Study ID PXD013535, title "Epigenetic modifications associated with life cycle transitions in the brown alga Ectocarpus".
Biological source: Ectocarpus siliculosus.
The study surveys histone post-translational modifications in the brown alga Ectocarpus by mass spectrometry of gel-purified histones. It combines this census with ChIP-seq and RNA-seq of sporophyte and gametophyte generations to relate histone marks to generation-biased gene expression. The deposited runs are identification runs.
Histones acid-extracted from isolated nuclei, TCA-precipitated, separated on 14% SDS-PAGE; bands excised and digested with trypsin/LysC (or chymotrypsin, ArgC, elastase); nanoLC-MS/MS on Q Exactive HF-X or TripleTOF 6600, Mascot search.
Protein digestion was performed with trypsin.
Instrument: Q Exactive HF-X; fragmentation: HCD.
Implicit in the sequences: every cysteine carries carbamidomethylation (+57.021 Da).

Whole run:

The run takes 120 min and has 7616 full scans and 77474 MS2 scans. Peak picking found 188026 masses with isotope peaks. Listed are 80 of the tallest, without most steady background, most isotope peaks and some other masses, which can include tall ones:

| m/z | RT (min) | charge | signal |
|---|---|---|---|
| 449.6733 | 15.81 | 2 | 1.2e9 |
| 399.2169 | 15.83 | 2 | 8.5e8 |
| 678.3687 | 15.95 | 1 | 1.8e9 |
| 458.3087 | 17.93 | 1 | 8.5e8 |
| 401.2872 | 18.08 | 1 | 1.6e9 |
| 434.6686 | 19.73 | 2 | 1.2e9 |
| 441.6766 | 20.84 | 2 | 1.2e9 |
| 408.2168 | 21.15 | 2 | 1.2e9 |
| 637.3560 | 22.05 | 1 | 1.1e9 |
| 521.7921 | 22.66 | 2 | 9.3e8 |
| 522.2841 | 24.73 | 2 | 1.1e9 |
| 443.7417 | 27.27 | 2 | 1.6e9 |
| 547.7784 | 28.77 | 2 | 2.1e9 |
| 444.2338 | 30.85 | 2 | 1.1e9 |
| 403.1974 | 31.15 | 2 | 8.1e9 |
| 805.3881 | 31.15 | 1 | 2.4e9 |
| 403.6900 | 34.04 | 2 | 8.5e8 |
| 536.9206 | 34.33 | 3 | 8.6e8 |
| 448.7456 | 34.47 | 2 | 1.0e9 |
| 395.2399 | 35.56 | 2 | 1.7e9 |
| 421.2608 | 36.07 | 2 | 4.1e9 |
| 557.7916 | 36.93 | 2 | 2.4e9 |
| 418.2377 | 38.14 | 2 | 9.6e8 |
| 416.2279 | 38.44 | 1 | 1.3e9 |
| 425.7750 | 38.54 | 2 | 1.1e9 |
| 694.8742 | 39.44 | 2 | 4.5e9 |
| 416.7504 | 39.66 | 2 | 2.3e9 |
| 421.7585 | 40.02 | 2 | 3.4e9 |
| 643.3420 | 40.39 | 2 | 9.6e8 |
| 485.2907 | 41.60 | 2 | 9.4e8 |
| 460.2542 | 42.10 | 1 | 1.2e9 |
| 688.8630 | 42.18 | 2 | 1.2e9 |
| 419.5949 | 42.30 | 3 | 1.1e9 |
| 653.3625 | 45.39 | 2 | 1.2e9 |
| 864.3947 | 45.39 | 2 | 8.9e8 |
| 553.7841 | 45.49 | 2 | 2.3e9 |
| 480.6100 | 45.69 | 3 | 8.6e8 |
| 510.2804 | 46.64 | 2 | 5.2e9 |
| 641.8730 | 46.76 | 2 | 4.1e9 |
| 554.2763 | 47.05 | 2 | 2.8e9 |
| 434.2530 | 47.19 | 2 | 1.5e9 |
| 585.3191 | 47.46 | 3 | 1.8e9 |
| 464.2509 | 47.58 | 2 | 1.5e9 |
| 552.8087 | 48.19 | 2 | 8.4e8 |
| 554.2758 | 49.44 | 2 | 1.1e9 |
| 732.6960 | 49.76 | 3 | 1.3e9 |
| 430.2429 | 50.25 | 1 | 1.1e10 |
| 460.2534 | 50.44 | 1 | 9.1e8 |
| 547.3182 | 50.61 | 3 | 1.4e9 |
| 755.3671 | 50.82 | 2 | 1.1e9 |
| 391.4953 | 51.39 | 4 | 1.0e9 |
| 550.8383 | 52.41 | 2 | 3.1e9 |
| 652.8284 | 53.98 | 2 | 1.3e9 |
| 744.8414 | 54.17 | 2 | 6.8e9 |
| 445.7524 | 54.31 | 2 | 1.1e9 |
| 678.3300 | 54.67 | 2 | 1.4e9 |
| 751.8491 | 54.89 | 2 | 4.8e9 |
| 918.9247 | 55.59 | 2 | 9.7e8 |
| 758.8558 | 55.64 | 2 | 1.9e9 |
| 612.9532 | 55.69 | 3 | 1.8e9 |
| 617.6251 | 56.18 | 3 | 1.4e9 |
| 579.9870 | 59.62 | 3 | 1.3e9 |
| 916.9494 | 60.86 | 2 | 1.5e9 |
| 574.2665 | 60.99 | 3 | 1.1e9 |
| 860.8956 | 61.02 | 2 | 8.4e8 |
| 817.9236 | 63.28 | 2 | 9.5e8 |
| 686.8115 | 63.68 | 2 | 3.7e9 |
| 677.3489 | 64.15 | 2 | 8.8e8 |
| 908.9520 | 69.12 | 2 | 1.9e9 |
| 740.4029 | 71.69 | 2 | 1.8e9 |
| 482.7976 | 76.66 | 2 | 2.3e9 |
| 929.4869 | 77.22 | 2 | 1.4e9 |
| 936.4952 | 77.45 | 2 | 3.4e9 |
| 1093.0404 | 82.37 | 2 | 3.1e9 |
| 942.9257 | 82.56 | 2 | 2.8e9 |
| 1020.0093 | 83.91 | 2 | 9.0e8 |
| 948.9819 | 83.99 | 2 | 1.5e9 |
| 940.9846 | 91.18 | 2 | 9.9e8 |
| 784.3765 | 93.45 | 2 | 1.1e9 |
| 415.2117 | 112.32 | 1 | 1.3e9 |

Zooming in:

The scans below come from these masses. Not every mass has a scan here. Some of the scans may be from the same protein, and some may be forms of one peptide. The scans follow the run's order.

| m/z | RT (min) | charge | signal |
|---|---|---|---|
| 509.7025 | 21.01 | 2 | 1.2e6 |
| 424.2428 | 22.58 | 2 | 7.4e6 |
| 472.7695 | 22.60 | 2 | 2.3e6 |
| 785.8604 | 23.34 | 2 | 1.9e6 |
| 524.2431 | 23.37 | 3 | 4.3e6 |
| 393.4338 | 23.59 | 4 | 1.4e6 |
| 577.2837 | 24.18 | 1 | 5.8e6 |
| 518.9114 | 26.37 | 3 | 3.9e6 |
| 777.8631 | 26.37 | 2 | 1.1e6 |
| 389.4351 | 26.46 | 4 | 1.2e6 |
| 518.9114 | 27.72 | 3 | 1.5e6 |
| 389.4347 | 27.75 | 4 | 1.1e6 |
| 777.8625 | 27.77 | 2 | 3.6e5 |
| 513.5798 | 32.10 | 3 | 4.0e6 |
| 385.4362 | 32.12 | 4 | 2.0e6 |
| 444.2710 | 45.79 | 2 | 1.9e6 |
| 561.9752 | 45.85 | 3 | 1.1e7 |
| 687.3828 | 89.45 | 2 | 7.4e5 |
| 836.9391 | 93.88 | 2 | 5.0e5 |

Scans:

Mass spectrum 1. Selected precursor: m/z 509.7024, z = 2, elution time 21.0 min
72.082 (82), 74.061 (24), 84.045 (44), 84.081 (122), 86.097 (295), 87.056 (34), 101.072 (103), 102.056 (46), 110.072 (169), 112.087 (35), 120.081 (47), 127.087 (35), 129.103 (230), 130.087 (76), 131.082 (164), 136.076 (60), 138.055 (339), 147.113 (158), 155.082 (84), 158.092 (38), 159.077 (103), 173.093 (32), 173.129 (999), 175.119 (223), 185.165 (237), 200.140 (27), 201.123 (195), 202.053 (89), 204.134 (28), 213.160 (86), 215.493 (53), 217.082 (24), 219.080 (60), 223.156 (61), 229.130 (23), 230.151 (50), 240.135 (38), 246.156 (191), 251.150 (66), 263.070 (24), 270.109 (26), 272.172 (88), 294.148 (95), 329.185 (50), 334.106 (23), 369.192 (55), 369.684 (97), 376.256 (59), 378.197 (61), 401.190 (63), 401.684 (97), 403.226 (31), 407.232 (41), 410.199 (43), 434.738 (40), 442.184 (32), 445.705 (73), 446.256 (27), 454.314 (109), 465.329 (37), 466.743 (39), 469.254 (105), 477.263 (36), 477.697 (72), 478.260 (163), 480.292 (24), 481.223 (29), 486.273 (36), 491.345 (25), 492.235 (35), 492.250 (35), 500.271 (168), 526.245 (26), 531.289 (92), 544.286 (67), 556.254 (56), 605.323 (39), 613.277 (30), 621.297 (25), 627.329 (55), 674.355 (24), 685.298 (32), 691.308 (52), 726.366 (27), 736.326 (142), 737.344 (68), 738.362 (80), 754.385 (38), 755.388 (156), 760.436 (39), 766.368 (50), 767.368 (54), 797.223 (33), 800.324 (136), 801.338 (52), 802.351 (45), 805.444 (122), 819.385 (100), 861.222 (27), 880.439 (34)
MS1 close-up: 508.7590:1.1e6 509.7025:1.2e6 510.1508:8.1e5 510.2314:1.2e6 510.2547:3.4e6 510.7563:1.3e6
Interpreted peaks: 84.045 immonium E-H2O, 102.056 immonium E, 112.087 immonium R-NH3, 136.076 immonium Y, 155.082 b2-CH4SO, 158.092 y1-NH3, 175.119 y1, 219.080 b2, 229.130 y2-NH3, 246.156 y2, 270.109 b3-CH4SO, 334.106 b3, 556.254 y4, 621.297 y5-CH4SO, 685.298 y5, 736.326 y6-CH4SO, 800.324 y6
Leading candidate: AM(ox)DEYM(ox)AR
Estimated confidence: 0.90
Protein: phosphoribosylaminoimidazole carboxylase (AIR, D7FI28)
Another precursor seems to contribute: SIQM(ox)HIM(ox)K, charge 2, m/z 510.25; its peaks: 147.113 y1, 201.123 b2, 294.148 y2, 329.185 b3, 407.232 y3, 613.277 b5, 819.385 y6

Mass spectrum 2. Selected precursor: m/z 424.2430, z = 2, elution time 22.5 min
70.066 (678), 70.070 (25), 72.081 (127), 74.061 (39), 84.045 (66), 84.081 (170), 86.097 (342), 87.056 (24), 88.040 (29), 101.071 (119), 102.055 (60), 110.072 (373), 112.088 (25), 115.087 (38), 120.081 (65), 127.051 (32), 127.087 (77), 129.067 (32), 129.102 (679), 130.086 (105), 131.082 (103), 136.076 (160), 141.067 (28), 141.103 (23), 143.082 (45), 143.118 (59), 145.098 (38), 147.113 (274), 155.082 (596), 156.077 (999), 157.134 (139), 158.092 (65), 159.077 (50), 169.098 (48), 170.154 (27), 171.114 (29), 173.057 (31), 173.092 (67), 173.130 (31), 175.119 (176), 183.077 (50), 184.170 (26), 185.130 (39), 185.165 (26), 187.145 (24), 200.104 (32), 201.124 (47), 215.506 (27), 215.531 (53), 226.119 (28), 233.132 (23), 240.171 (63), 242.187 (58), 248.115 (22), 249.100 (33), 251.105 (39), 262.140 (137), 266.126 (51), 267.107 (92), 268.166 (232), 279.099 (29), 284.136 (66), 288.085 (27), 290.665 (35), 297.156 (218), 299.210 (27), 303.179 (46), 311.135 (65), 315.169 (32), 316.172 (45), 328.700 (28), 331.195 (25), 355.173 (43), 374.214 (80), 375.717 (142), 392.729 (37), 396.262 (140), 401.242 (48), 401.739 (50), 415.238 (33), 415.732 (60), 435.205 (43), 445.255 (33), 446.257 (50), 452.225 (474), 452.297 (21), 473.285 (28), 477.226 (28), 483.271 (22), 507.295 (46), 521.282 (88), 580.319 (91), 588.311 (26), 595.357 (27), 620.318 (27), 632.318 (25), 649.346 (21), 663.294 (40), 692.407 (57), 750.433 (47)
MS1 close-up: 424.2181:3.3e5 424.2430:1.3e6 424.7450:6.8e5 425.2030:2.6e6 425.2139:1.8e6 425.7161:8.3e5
Interpreted peaks: 70.066 immonium P, 84.045 immonium Q-NH3, 84.081 immonium K-NH3, 86.097 immonium L/I, 101.071 immonium Q, 110.072 immonium H, 127.087 a2, 141.103 internal PA-CO, 143.118 internal GL-CO, 155.082 b2, 156.077 y1, 169.098 internal PA, 171.114 internal GL, 200.104 internal AQ, 240.171 a3, 242.187 internal LK, 266.126 y2-H2O, 267.107 y2-NH3, 268.166 b3, 284.136 y2, 290.665 y5++, 297.156 internal PAQ, 299.210 internal GLK, 355.173 y3, 375.717 y7++, 396.262 b4, 415.238 precursor-H2O++, 415.732 precursor-NH3++, 452.225 y4, 580.319 y5, 692.407 b7, 750.433 y7
Leading candidate: PGLKPAQH
Estimated confidence: 0.99
Protein: Similar to Uncharacterized protein conserved in bacteria with a cystatin-like fold (Esi_0015_0187, D8LFP0)

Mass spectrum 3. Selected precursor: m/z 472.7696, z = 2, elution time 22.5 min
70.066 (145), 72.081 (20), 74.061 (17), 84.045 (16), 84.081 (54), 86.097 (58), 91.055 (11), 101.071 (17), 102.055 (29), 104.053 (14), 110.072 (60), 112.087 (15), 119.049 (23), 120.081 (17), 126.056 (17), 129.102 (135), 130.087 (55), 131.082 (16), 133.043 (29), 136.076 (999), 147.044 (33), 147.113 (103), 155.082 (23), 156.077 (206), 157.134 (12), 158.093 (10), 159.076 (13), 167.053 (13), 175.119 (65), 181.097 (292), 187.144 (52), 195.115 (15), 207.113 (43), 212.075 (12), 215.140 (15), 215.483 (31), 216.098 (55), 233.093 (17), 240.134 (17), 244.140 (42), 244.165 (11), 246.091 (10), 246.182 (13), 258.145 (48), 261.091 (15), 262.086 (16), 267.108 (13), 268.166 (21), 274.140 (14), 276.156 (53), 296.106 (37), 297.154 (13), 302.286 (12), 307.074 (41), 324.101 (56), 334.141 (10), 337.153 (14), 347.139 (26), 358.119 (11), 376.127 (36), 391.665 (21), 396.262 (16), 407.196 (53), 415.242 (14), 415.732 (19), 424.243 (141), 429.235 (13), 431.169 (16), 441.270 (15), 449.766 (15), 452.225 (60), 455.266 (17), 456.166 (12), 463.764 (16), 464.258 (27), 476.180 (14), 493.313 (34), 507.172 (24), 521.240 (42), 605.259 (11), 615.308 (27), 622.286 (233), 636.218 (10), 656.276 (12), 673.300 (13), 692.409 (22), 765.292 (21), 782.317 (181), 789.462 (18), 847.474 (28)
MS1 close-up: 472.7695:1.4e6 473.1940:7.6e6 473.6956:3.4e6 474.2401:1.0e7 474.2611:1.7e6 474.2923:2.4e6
Compared with scan 2, this peptide measures about 97.05 Da heavier. The two peak together, so the shorter may have broken off the longer in the ion source. The peaks in common include that scan's y1 and y4. Moved by the same mass, divided by the ion's charge: that scan's b4 to 493.313 (b5 here), b7 to 789.462 (b8 here), y7 to 847.474 (y8 here), y7++ to 424.243 (y8++ here).
Interpreted peaks: 70.066 immonium P, 84.045 immonium Q-NH3, 84.081 immonium K-NH3, 86.097 immonium L/I, 101.071 immonium Q, 110.072 immonium H, 156.077 y1, 195.115 b2, 267.108 y2-NH3, 415.732 y8-NH3++, 424.243 y8++, 452.225 y4, 463.764 precursor-H2O++, 464.258 precursor-NH3++, 493.313 b5, 789.462 b8, 847.474 y8
Leading candidate: PPGLKPAQH
Estimated confidence: 0.85
Other candidates: another sequence or form (0.15)
Protein: Similar to Uncharacterized protein conserved in bacteria with a cystatin-like fold (Esi_0015_0187, D8LFP0)

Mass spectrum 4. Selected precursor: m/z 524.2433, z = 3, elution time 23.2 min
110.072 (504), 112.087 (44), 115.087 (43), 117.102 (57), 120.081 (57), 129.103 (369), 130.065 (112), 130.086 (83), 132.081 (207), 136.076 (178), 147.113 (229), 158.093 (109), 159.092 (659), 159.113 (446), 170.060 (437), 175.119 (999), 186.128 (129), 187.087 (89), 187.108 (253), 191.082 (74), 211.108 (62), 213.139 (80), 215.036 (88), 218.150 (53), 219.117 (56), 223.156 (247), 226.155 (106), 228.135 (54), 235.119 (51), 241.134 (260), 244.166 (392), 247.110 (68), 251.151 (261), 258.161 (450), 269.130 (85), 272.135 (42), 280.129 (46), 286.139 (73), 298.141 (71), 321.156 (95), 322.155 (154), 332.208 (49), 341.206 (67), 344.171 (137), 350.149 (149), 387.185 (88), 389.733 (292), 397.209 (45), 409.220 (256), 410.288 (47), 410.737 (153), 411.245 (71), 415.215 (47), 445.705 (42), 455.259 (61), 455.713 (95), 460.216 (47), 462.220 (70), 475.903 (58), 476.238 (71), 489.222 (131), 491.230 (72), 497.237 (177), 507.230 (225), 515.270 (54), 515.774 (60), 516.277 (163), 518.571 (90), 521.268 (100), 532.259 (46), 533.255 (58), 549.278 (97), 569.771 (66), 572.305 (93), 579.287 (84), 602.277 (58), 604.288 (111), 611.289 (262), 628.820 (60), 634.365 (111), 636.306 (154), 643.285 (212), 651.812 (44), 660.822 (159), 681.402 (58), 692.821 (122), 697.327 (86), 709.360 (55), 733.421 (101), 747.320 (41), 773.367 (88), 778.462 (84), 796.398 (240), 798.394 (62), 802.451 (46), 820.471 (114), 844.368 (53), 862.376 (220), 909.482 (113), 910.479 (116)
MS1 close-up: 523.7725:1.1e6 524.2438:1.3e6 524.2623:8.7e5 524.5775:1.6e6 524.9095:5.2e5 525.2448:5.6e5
Interpreted peaks: 110.072 immonium H, 129.103 y1-H2O, 130.086 y1-NH3, 147.113 y1, 159.092 immonium W, 226.155 y2-H2O, 244.166 y2, 258.161 a2, 387.185 y7++, 455.713 y8++, 462.220 y12+++, 518.571 precursor-NH3+++, 532.259 b4, 549.278 y5, 569.771 y10++, 572.305 y6-CH4SO, 611.289 y11-CH4SO++, 636.306 y6, 643.285 y11++, 660.822 y12-CH4SO++, 692.821 y12++, 709.360 y7-CH4SO, 773.367 y7
Leading candidate: WVM(ox)VEHHSSAM(ox)PK
Estimated confidence: 0.99
Protein: Similar to Uncharacterized protein conserved in bacteria with a cystatin-like fold (Esi_0015_0187, D8LFP0)

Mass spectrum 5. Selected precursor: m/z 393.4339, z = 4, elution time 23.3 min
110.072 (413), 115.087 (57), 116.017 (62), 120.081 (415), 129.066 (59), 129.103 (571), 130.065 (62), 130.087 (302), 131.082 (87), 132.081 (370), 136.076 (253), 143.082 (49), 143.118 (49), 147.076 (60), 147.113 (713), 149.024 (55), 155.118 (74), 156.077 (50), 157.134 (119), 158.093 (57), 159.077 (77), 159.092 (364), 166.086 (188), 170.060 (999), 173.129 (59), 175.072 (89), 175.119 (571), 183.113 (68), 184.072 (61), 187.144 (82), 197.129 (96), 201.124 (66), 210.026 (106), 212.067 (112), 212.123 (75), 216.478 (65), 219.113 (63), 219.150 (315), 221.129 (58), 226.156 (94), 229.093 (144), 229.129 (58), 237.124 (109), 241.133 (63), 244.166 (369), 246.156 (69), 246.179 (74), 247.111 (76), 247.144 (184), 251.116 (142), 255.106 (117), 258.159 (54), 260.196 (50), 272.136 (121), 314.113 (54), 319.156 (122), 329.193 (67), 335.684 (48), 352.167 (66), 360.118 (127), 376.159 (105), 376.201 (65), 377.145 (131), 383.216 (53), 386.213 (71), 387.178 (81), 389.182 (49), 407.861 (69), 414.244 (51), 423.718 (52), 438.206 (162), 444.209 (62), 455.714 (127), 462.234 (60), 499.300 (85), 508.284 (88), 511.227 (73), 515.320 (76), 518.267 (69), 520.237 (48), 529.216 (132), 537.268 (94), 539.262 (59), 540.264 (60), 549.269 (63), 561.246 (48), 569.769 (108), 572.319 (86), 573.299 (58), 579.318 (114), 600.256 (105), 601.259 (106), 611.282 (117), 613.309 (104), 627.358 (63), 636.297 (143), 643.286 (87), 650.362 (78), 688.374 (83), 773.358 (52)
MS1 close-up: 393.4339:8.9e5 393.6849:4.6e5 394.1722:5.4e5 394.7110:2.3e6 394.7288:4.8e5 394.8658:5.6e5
The same neutral mass as scan 4, in a different charge state and at about the same time. Recurring here: that scan's y2, y5, y6, y7, y7++, y8++, y10++ and y11++.
Interpreted peaks: 110.072 immonium H, 129.103 y1-H2O, 130.087 y1-NH3, 147.113 y1, 159.092 immonium W, 226.156 y2-H2O, 244.166 y2, 258.159 a2, 387.178 y7++, 389.182 precursor-NH3++++, 455.714 y8++, 462.234 y4, 511.227 y9-H2O++, 520.237 y9++, 549.269 y5, 569.769 y10++, 636.297 y6, 643.286 y11++, 773.358 y7
Leading candidate: WVM(ox)VEHHSSAM(ox)PK
Estimated confidence: 0.99
Protein: Similar to Uncharacterized protein conserved in bacteria with a cystatin-like fold (Esi_0015_0187, D8LFP0)

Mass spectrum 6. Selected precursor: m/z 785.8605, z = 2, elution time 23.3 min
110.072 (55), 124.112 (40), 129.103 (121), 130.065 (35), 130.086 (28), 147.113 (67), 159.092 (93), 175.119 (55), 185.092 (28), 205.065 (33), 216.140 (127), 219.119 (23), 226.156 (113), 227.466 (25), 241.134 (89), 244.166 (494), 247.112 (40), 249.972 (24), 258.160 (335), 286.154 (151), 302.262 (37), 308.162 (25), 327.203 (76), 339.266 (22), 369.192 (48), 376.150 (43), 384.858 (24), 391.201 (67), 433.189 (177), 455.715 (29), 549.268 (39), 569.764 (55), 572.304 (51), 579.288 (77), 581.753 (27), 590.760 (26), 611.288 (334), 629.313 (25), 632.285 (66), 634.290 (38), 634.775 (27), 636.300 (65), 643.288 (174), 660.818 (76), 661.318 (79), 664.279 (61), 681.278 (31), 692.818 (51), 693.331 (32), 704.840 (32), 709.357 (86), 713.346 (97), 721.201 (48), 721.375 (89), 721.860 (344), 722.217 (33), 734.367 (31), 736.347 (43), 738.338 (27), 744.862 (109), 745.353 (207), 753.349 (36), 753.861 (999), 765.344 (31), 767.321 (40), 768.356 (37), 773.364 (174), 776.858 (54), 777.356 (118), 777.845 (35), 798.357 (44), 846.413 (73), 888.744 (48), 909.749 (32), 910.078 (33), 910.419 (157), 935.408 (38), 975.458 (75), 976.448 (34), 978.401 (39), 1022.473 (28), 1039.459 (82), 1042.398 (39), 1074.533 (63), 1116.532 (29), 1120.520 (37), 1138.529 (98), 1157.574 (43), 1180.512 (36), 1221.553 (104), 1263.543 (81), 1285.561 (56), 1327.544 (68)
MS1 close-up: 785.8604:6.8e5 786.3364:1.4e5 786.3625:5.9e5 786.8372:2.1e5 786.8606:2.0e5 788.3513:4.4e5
The same neutral mass as scan 5, in a different charge state and at about the same time. Recurring here: scan 5's y1, y2, y5, y6, y7, y8++, y10++ and y11++.
Interpreted peaks: 110.072 immonium H, 129.103 y1-H2O, 130.086 y1-NH3, 147.113 y1, 159.092 immonium W, 226.156 y2-H2O, 244.166 y2, 258.160 a2, 286.154 b2, 327.203 y3-CH4SO, 369.192 b3-CH4SO, 376.150 internal M(ox)VE, 391.201 y3, 433.189 b3, 455.715 y8++, 549.268 y5, 569.764 y10++, 572.304 y6-CH4SO, 581.753 b10-H2O++, 590.760 b10++, 611.288 y11-CH4SO++, 634.775 y11-NH3++, 636.300 y6, 643.288 y11++, 660.818 y12-CH4SO++, 661.318 y12-CH4SO++ 13C, 664.279 b11++, 692.818 y12++, 709.357 y7-CH4SO, 753.861 precursor-CH4SO++, 773.364 y7, 776.858 precursor-H2O++, 798.357 b6, 910.419 y8, 935.408 b7, 975.458 y9-CH4SO, 1039.459 y9, 1074.533 y10-CH4SO, 1120.520 y10-H2O, 1138.529 y10, 1180.512 b10, 1285.561 y11, 1327.544 b11
Leading candidate: WVM(ox)VEHHSSAM(ox)PK
Estimated confidence: 0.99
Protein: Similar to Uncharacterized protein conserved in bacteria with a cystatin-like fold (Esi_0015_0187, D8LFP0)

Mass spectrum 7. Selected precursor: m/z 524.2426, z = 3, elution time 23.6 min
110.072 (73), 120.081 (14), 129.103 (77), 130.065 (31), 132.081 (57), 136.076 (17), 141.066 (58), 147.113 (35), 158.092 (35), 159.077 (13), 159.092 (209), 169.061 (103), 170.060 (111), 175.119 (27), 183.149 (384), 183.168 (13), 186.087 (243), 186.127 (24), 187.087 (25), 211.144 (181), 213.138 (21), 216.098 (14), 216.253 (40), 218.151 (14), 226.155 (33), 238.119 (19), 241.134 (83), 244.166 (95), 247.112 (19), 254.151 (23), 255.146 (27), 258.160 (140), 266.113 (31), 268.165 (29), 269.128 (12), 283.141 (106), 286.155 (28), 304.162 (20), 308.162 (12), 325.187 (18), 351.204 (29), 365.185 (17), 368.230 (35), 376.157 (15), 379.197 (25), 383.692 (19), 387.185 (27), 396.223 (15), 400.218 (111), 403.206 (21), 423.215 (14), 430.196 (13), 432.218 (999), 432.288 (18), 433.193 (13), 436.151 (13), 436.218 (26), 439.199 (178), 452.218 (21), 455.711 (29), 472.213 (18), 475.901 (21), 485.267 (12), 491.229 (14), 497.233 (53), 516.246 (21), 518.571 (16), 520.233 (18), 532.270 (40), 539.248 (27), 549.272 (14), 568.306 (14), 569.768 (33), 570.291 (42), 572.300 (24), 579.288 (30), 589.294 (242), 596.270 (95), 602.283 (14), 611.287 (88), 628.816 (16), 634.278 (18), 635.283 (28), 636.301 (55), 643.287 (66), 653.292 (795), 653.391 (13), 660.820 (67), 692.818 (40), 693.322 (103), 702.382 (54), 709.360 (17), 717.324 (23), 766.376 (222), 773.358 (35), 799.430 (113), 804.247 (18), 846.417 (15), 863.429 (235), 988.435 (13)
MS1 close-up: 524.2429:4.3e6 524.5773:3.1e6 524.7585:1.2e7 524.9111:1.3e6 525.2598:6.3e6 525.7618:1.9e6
Same neutral mass as scan 6, in a different charge state and at about the same time. The peaks in common include that scan's y2, y5, y6, y7, y8++, y10++, y11++ and y12++.
Interpreted peaks: 110.072 immonium H, 129.103 y1-H2O, 147.113 y1, 159.092 immonium W, 226.155 y2-H2O, 244.166 y2, 258.160 a2, 286.155 b2, 387.185 y7++, 433.193 b3, 455.711 y8++, 518.571 precursor-NH3+++, 520.233 y9++, 549.272 y5, 569.768 y10++, 572.300 y6-CH4SO, 611.287 y11-CH4SO++, 634.278 y11-H2O++, 636.301 y6, 643.287 y11++, 660.820 y12-CH4SO++, 692.818 y12++, 709.360 y7-CH4SO, 773.358 y7, 846.417 y8-CH4SO
Leading candidate: WVM(ox)VEHHSSAM(ox)PK
Estimated confidence: 0.90
Protein: Similar to Uncharacterized protein conserved in bacteria with a cystatin-like fold (Esi_0015_0187, D8LFP0)
Another precursor seems to contribute: ANPLGGSSM(ox)AK, charge 2, m/z 524.76; its peaks: 186.087 b2, 218.151 y2, 283.141 b3, 365.185 y3, 396.223 b4, 452.218 y4, 539.248 y5, 596.270 y6, 653.292 y7, 766.376 y8, 863.429 y9

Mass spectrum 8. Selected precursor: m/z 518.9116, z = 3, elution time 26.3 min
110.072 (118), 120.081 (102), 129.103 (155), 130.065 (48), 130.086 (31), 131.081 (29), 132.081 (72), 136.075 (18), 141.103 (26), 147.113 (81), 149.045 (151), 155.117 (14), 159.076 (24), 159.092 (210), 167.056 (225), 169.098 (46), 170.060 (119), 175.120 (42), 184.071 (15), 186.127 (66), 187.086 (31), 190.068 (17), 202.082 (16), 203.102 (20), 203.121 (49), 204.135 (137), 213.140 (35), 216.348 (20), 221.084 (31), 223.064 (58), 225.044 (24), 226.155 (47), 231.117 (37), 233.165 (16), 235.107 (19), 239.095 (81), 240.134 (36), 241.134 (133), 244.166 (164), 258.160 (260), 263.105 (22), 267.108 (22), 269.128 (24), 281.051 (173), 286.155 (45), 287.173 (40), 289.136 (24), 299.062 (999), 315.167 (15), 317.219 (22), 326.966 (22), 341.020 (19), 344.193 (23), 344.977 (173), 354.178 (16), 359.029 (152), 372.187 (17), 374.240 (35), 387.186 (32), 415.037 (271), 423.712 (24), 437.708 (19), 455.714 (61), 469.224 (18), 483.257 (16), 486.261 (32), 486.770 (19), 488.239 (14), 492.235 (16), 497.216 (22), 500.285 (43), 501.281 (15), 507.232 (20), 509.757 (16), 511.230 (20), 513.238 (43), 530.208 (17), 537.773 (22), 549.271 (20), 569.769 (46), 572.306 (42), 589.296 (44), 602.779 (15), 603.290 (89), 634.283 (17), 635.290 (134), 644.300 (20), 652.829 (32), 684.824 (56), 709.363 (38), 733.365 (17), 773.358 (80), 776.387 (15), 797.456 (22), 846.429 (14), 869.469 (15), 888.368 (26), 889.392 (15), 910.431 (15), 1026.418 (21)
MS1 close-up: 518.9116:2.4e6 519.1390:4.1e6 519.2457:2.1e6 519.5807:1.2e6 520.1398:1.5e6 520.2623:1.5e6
Relative to scan 7, this peptide measures about 15.99 Da lighter. Shared peaks include that scan's b2, y1, y2, y5, y7, y7++, y8++ and y10++. Moved by the same mass, divided by the ion's charge: scan 7's y11++ to 635.290, y12++ to 684.824.
Interpreted peaks: 110.072 immonium H, 129.103 y1-H2O, 130.086 y1-NH3, 147.113 y1, 159.092 immonium W, 226.155 y2-H2O, 244.166 y2, 258.160 a2, 286.155 b2, 387.186 y7++, 423.712 y8-CH4SO++, 455.714 y8++, 497.216 internal MVEH, 511.230 y9-H2O++, 513.238 precursor-NH3+++, 537.773 y10-CH4SO++, 549.271 y5, 569.769 y10++, 572.306 y6-CH4SO, 603.290 y11-CH4SO++, 635.290 y11++, 652.829 y12-CH4SO++, 684.824 y12++, 709.363 y7-CH4SO, 773.358 y7
Leading candidate: WVMVEHHSSAM(ox)PK
Estimated confidence: 0.99
Protein: Similar to Uncharacterized protein conserved in bacteria with a cystatin-like fold (Esi_0015_0187, D8LFP0)

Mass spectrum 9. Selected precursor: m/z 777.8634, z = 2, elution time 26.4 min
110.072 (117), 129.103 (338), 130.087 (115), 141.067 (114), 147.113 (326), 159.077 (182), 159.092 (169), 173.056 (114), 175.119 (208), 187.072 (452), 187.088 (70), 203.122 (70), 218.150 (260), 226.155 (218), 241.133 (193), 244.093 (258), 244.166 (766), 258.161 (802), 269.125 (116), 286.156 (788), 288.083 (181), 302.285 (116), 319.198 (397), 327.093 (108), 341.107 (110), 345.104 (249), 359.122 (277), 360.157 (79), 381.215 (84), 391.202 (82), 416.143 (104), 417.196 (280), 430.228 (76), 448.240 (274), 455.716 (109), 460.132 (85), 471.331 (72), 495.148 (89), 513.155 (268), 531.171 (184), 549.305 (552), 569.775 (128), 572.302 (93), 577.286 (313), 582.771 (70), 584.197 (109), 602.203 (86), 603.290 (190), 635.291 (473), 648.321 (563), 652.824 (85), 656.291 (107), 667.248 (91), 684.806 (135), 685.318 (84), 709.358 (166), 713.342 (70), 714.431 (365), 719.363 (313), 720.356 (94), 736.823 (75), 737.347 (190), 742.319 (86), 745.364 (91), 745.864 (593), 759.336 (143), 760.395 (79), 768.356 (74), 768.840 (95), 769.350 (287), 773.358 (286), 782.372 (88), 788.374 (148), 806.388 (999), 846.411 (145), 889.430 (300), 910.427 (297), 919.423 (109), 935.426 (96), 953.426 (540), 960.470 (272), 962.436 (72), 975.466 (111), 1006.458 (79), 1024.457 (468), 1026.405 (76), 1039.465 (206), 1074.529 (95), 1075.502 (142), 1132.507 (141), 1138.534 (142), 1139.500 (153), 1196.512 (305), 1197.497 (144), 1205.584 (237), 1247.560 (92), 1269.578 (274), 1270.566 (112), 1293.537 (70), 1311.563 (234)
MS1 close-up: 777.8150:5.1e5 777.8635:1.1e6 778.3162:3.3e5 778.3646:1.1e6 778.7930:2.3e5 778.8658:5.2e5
The same neutral mass as scan 8, at another charge and at about the same time. Shared peaks include that scan's b2, y1, y2, y7, y8++, y10++ and y11++.
Interpreted peaks: 110.072 immonium H, 129.103 y1-H2O, 130.087 y1-NH3, 147.113 y1, 159.092 immonium W, 226.155 y2-H2O, 244.166 y2, 258.161 a2, 286.156 b2, 360.157 internal MVE, 391.202 y3, 417.196 b3, 455.716 y8++, 569.775 y10++, 572.302 y6-CH4SO, 582.771 b10++, 603.290 y11-CH4SO++, 635.291 y11++, 656.291 b11++, 745.864 precursor-CH4SO++, 769.350 precursor-NH3++, 773.358 y7, 782.372 b6, 910.427 y8, 919.423 b7, 975.466 y9-CH4SO, 1006.458 b8, 1039.465 y9, 1074.529 y10-CH4SO, 1138.534 y10, 1247.560 b11-CH4SO, 1269.578 y11, 1311.563 b11
Leading candidate: WVMVEHHSSAM(ox)PK
Estimated confidence: 0.99
Protein: Similar to Uncharacterized protein conserved in bacteria with a cystatin-like fold (Esi_0015_0187, D8LFP0)

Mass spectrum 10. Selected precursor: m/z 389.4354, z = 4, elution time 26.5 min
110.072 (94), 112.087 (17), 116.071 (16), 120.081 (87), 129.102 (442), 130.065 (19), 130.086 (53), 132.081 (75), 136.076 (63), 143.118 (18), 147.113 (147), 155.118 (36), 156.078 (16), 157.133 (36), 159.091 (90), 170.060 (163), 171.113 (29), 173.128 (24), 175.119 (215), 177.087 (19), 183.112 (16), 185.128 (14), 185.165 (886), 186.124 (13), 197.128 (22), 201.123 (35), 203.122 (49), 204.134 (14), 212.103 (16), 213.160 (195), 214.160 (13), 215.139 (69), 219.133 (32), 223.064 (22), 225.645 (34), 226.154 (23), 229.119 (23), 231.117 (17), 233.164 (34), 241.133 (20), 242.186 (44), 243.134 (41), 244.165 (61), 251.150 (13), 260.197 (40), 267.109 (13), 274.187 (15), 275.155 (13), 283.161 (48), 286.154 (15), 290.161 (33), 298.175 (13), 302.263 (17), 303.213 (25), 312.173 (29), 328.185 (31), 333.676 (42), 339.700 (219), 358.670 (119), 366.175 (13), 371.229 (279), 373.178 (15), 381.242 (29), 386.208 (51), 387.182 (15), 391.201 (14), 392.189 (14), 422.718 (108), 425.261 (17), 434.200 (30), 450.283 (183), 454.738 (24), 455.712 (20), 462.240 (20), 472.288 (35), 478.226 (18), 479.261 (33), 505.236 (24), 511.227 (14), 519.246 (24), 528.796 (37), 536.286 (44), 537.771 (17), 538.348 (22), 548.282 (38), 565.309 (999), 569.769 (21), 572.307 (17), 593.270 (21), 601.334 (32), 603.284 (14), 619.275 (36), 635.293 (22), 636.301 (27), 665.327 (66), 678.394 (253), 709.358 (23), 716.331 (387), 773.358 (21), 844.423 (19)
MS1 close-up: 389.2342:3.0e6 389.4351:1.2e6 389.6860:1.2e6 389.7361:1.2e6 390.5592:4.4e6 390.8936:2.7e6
Same neutral mass as scan 9, at another charge and at about the same time. The peaks in common include scan 9's b2, y1, y2, y3, y7, y8++, y10++ and y11++.
Interpreted peaks: 110.072 immonium H, 129.102 y1-H2O, 130.086 y1-NH3, 147.113 y1, 159.091 immonium W, 226.154 y2-H2O, 244.165 y2, 286.154 b2, 387.182 y7++, 391.201 y3, 455.712 y8++, 462.240 y4, 511.227 y9-H2O++, 537.771 y10-CH4SO++, 569.769 y10++, 572.307 y6-CH4SO, 619.275 y6-NH3, 635.293 y11++, 636.301 y6, 709.358 y7-CH4SO, 773.358 y7
Leading candidate: WVMVEHHSSAM(ox)PK
Estimated confidence: 0.90
Protein: Similar to Uncharacterized protein conserved in bacteria with a cystatin-like fold (Esi_0015_0187, D8LFP0)

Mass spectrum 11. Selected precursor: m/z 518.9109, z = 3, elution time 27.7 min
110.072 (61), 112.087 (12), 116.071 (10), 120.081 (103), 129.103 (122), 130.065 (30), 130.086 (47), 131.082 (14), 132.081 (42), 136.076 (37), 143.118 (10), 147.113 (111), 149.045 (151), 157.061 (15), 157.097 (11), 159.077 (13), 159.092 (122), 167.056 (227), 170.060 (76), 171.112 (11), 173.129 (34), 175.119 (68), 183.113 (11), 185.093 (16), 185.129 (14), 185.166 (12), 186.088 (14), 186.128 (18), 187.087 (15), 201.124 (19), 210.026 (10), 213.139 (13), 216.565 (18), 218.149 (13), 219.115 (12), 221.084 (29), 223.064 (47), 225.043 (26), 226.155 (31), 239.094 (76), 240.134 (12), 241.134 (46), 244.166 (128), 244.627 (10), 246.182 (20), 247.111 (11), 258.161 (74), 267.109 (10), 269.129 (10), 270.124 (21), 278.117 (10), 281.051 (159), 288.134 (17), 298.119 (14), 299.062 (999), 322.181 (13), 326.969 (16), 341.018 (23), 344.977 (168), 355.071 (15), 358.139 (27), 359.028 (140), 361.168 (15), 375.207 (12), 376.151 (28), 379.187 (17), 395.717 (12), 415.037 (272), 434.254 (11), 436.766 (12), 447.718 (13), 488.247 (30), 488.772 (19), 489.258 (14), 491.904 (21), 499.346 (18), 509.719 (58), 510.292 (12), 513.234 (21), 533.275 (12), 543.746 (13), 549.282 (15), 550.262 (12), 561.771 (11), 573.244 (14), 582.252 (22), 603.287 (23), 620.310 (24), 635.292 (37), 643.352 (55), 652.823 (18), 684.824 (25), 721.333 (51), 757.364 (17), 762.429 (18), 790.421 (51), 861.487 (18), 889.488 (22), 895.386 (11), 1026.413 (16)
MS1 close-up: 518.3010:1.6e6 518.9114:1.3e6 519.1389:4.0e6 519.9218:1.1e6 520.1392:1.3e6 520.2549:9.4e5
Same neutral mass as scan 9, at another charge. A modification may sit on another residue here, which would move the fragments between the two sites. Shared peaks include that scan's y1, y2 and y11++.
Interpreted peaks: 110.072 immonium H, 129.103 y1-H2O, 130.086 y1-NH3, 147.113 y1, 159.092 immonium W, 226.155 y2-H2O, 244.166 y2, 258.161 a2, 375.207 y3, 379.187 y7++, 447.718 y8++, 513.234 precursor-NH3+++, 533.275 y5, 561.771 y10++, 603.287 y6-NH3, 620.310 y6, 635.292 y11++, 652.823 y12-CH4SO++, 684.824 y12++, 757.364 y7
Leading candidate: WVM(ox)VEHHSSAMPK
Estimated confidence: 0.99
Protein: Similar to Uncharacterized protein conserved in bacteria with a cystatin-like fold (Esi_0015_0187, D8LFP0)

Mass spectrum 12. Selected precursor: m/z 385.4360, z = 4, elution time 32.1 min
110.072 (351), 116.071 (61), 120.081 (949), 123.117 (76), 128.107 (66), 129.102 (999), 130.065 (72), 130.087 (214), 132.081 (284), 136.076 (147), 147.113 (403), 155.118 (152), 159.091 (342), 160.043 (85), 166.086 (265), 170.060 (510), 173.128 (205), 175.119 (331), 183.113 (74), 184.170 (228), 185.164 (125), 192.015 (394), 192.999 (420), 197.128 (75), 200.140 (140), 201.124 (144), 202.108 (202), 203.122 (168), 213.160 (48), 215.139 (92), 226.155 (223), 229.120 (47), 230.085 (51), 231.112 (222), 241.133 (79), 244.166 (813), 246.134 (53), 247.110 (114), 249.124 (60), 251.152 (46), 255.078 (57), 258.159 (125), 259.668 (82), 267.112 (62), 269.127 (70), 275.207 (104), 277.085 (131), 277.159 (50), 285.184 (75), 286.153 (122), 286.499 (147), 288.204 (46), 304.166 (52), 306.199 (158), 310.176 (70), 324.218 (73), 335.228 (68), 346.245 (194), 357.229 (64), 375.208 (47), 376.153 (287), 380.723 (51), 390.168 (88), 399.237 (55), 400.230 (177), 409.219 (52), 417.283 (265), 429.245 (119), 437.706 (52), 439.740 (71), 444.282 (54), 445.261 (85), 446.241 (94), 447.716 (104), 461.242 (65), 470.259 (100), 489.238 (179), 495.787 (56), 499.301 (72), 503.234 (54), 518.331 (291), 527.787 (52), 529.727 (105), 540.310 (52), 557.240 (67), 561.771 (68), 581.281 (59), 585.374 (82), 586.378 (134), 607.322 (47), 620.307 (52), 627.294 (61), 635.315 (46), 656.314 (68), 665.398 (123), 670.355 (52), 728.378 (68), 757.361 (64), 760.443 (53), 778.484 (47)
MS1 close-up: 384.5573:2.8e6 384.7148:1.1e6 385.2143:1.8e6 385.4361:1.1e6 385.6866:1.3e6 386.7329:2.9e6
Relative to scan 11, this peptide measures about 16.00 Da lighter. Recurring here: that scan's y1, y2, y3, y6, y7, y8++ and y10++. Shifted by that mass, divided by the ion's charge: scan 11's y11++ to 627.294.
Interpreted peaks: 110.072 immonium H, 129.102 y1-H2O, 130.087 y1-NH3, 147.113 y1, 159.091 immonium W, 226.155 y2-H2O, 244.166 y2, 258.159 a2, 286.153 b2, 375.208 y3, 446.241 y4, 447.716 y8++, 503.234 y9-H2O++, 561.771 y10++, 620.307 y6, 627.294 y11++, 757.361 y7
Leading candidate: WVMVEHHSSAMPK
Estimated confidence: 0.99
Protein: Similar to Uncharacterized protein conserved in bacteria with a cystatin-like fold (Esi_0015_0187, D8LFP0)

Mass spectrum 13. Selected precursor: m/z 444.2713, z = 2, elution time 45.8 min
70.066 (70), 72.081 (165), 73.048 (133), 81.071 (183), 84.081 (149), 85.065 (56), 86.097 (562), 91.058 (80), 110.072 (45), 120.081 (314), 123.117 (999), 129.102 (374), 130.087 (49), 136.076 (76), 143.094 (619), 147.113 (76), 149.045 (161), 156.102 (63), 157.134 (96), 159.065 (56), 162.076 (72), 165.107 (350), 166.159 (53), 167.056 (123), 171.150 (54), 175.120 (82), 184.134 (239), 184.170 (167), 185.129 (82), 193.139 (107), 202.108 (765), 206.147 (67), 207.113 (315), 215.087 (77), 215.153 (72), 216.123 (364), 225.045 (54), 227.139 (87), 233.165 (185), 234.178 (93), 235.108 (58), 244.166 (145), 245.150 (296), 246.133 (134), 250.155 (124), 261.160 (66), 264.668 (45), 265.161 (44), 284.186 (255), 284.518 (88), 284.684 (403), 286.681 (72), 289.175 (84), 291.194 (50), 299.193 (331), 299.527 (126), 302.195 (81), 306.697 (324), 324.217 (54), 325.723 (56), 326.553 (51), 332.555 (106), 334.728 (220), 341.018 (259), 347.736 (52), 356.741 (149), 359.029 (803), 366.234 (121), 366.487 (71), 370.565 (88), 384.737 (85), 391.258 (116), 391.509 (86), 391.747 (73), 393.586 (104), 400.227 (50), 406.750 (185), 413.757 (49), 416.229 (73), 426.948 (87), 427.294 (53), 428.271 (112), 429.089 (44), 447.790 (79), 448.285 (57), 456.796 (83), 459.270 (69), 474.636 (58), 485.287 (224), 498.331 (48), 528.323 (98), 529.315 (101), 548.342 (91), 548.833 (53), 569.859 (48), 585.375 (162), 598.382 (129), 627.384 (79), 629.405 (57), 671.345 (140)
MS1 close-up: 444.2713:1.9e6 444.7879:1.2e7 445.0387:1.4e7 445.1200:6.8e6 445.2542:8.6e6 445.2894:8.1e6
Interpreted peaks: -
Leading candidate: unidentified

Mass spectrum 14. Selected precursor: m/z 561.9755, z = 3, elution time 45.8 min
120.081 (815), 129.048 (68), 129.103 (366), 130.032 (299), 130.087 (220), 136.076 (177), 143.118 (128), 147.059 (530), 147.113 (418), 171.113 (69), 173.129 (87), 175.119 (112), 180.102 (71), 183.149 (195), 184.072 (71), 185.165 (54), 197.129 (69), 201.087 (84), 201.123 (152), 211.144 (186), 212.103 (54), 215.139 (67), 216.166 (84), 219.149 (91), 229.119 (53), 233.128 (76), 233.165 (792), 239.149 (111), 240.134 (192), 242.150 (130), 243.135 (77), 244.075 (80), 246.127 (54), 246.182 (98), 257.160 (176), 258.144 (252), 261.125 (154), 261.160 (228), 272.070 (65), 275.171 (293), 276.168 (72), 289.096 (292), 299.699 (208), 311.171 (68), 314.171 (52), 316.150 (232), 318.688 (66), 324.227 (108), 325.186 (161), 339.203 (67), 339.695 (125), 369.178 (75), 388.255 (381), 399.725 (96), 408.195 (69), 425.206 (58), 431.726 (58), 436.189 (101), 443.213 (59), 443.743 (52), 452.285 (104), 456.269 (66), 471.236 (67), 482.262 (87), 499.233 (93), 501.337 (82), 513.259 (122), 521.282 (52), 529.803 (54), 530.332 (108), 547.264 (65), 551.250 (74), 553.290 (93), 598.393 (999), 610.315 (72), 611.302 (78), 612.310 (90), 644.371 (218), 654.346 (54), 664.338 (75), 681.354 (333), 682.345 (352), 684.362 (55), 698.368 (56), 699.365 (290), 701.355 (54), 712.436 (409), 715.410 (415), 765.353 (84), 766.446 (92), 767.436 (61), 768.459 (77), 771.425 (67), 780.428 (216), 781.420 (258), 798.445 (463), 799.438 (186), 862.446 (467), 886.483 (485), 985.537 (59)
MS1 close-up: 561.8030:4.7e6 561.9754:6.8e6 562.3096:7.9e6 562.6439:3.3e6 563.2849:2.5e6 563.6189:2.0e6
Interpreted peaks: -
Leading candidate: unidentified

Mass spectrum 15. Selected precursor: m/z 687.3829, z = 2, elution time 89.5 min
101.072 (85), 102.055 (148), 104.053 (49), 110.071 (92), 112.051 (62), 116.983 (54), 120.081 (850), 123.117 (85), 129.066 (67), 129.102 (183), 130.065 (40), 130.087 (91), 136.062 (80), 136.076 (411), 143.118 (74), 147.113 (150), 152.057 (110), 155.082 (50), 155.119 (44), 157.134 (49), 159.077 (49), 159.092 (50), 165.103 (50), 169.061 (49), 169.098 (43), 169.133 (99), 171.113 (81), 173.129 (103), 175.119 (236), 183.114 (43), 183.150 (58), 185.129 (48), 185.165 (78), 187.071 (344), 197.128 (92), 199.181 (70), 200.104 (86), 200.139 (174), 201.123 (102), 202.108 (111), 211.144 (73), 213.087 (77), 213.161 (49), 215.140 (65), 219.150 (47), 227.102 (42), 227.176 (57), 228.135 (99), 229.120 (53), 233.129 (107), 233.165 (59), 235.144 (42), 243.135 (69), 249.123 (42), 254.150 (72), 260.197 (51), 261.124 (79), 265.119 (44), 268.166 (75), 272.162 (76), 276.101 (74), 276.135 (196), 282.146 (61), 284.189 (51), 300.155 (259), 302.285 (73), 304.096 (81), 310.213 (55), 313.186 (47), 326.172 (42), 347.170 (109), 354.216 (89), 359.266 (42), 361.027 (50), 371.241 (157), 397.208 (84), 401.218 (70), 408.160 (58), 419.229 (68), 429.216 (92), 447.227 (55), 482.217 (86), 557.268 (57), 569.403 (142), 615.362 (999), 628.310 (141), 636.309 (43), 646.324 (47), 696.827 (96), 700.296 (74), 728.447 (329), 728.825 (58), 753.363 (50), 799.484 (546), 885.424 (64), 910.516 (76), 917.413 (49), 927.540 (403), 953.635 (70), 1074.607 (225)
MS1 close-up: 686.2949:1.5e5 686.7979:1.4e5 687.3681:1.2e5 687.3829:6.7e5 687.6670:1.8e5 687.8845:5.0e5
Interpreted peaks: 101.072 immonium Q, 102.055 a1, 120.081 immonium F, 143.118 internal GL-CO, 157.134 internal AL-CO, 159.077 a2, 169.061 b2-H2O, 169.133 internal PV-CO, 171.113 internal GL, 175.119 y1, 183.150 internal LP-CO, 185.129 internal AL, 187.071 b2, 197.128 internal PV, 200.104 internal QA, 211.144 internal LP, 272.162 a3, 276.135 internal FQ, 282.146 b3-H2O, 300.155 b3, 313.186 internal QAL, 347.170 internal FQA, 354.216 y3-NH3, 371.241 y3, 419.229 a4, 429.216 b4-H2O, 447.227 b4, 557.268 b5-H2O, 615.362 y5, 628.310 b6-H2O, 646.324 b6, 728.447 y6, 799.484 y7, 910.516 y8-NH3, 927.540 y8, 1074.607 y9
Leading candidate: EGLFQALPFPVR
Estimated confidence: 0.99
Protein: Glycerol-3-phosphate dehydrogenase [NAD(+)] (GPD, D7FSV6)

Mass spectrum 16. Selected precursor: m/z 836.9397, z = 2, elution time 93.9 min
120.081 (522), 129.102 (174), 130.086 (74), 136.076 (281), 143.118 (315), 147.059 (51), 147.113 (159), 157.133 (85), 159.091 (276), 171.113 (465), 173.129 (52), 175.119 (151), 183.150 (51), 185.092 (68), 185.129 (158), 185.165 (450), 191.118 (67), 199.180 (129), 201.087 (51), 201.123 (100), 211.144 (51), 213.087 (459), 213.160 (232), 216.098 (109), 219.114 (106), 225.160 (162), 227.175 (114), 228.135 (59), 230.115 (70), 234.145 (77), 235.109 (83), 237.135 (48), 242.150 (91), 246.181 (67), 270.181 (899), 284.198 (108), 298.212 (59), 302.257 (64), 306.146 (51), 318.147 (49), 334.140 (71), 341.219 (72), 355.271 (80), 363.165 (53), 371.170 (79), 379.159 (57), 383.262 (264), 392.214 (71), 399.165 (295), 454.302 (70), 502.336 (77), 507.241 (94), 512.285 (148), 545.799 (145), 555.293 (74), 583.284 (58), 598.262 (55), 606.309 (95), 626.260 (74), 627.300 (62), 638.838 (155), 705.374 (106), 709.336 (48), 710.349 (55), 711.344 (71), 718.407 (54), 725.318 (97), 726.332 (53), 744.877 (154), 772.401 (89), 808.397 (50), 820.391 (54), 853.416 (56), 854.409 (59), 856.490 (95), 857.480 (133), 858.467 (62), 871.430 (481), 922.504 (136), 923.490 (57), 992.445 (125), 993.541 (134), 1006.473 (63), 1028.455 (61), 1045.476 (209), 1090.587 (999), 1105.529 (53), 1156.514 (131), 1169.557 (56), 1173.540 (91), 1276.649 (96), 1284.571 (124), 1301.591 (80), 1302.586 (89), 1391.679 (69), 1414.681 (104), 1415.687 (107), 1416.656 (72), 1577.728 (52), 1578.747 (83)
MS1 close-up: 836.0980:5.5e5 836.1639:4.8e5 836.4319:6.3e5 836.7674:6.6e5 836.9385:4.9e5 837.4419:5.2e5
Interpreted peaks: 120.081 immonium F, 157.133 a2, 159.091 immonium W, 175.119 y1, 185.129 b2, 306.146 internal GFT, 399.165 internal PDW, 502.336 y4, 545.799 y10++, 555.293 a5, 583.284 b5, 638.838 y11++, 718.407 y6, 744.877 y13++, 808.397 b8, 922.504 y8, 993.541 y9, 1090.587 y10, 1276.649 y11, 1391.679 y12
Leading candidate: LAPDWPAGFTDLLTR
Estimated confidence: 0.99
Protein: Serine/threonine-protein kinase CTR1 (PK, D8LR23)

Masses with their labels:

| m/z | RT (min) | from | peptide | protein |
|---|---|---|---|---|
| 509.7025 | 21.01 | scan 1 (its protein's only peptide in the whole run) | AM(ox)DEYM(ox)AR | AIR (rests on one peptide) |
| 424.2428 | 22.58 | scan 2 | PGLKPAQH | Similar to Uncharacterized protein conserved in bacteria with a cystatin-like fold (D8LFP0) |
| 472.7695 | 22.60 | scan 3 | PPGLKPAQH | Similar to Uncharacterized protein conserved in bacteria with a cystatin-like fold (D8LFP0) |
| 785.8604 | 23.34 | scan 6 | WVM(ox)VEHHSSAM(ox)PK | Similar to Uncharacterized protein conserved in bacteria with a cystatin-like fold (D8LFP0) |
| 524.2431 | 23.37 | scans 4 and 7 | WVM(ox)VEHHSSAM(ox)PK | Similar to Uncharacterized protein conserved in bacteria with a cystatin-like fold (D8LFP0) |
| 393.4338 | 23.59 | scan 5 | WVM(ox)VEHHSSAM(ox)PK | Similar to Uncharacterized protein conserved in bacteria with a cystatin-like fold (D8LFP0) |
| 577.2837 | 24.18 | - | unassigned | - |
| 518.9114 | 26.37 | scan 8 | WVMVEHHSSAM(ox)PK | Similar to Uncharacterized protein conserved in bacteria with a cystatin-like fold (D8LFP0) |
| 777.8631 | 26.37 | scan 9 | WVMVEHHSSAM(ox)PK | Similar to Uncharacterized protein conserved in bacteria with a cystatin-like fold (D8LFP0) |
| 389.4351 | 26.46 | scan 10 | WVMVEHHSSAM(ox)PK | Similar to Uncharacterized protein conserved in bacteria with a cystatin-like fold (D8LFP0) |
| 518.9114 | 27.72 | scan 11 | WVM(ox)VEHHSSAMPK | Similar to Uncharacterized protein conserved in bacteria with a cystatin-like fold (D8LFP0) |
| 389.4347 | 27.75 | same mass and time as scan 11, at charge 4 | WVM(ox)VEHHSSAMPK | Similar to Uncharacterized protein conserved in bacteria with a cystatin-like fold (D8LFP0) |
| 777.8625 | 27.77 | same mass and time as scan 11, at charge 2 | WVM(ox)VEHHSSAMPK | Similar to Uncharacterized protein conserved in bacteria with a cystatin-like fold (D8LFP0) |
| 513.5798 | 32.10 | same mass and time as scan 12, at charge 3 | WVMVEHHSSAMPK | Similar to Uncharacterized protein conserved in bacteria with a cystatin-like fold (D8LFP0) |
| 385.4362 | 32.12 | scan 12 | WVMVEHHSSAMPK | Similar to Uncharacterized protein conserved in bacteria with a cystatin-like fold (D8LFP0) |
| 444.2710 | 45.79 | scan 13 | unassigned | - |
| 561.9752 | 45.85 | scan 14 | unassigned | - |
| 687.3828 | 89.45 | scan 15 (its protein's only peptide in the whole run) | EGLFQALPFPVR | GPD (rests on one peptide) |
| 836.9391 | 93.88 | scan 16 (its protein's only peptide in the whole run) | LAPDWPAGFTDLLTR | Serine/threonine-protein kinase CTR1 (D8LR23) (rests on one peptide) |

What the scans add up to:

- Scans 2, 3, 4, 5, 6, 7, 8, 9, 10, 11 and 12: 3 peptides of Similar to Uncharacterized protein conserved in bacteria with a cystatin-like fold (Esi_0015_0187, D8LFP0). These scans cover residues 195-207 and 209-217 of its 217 residues.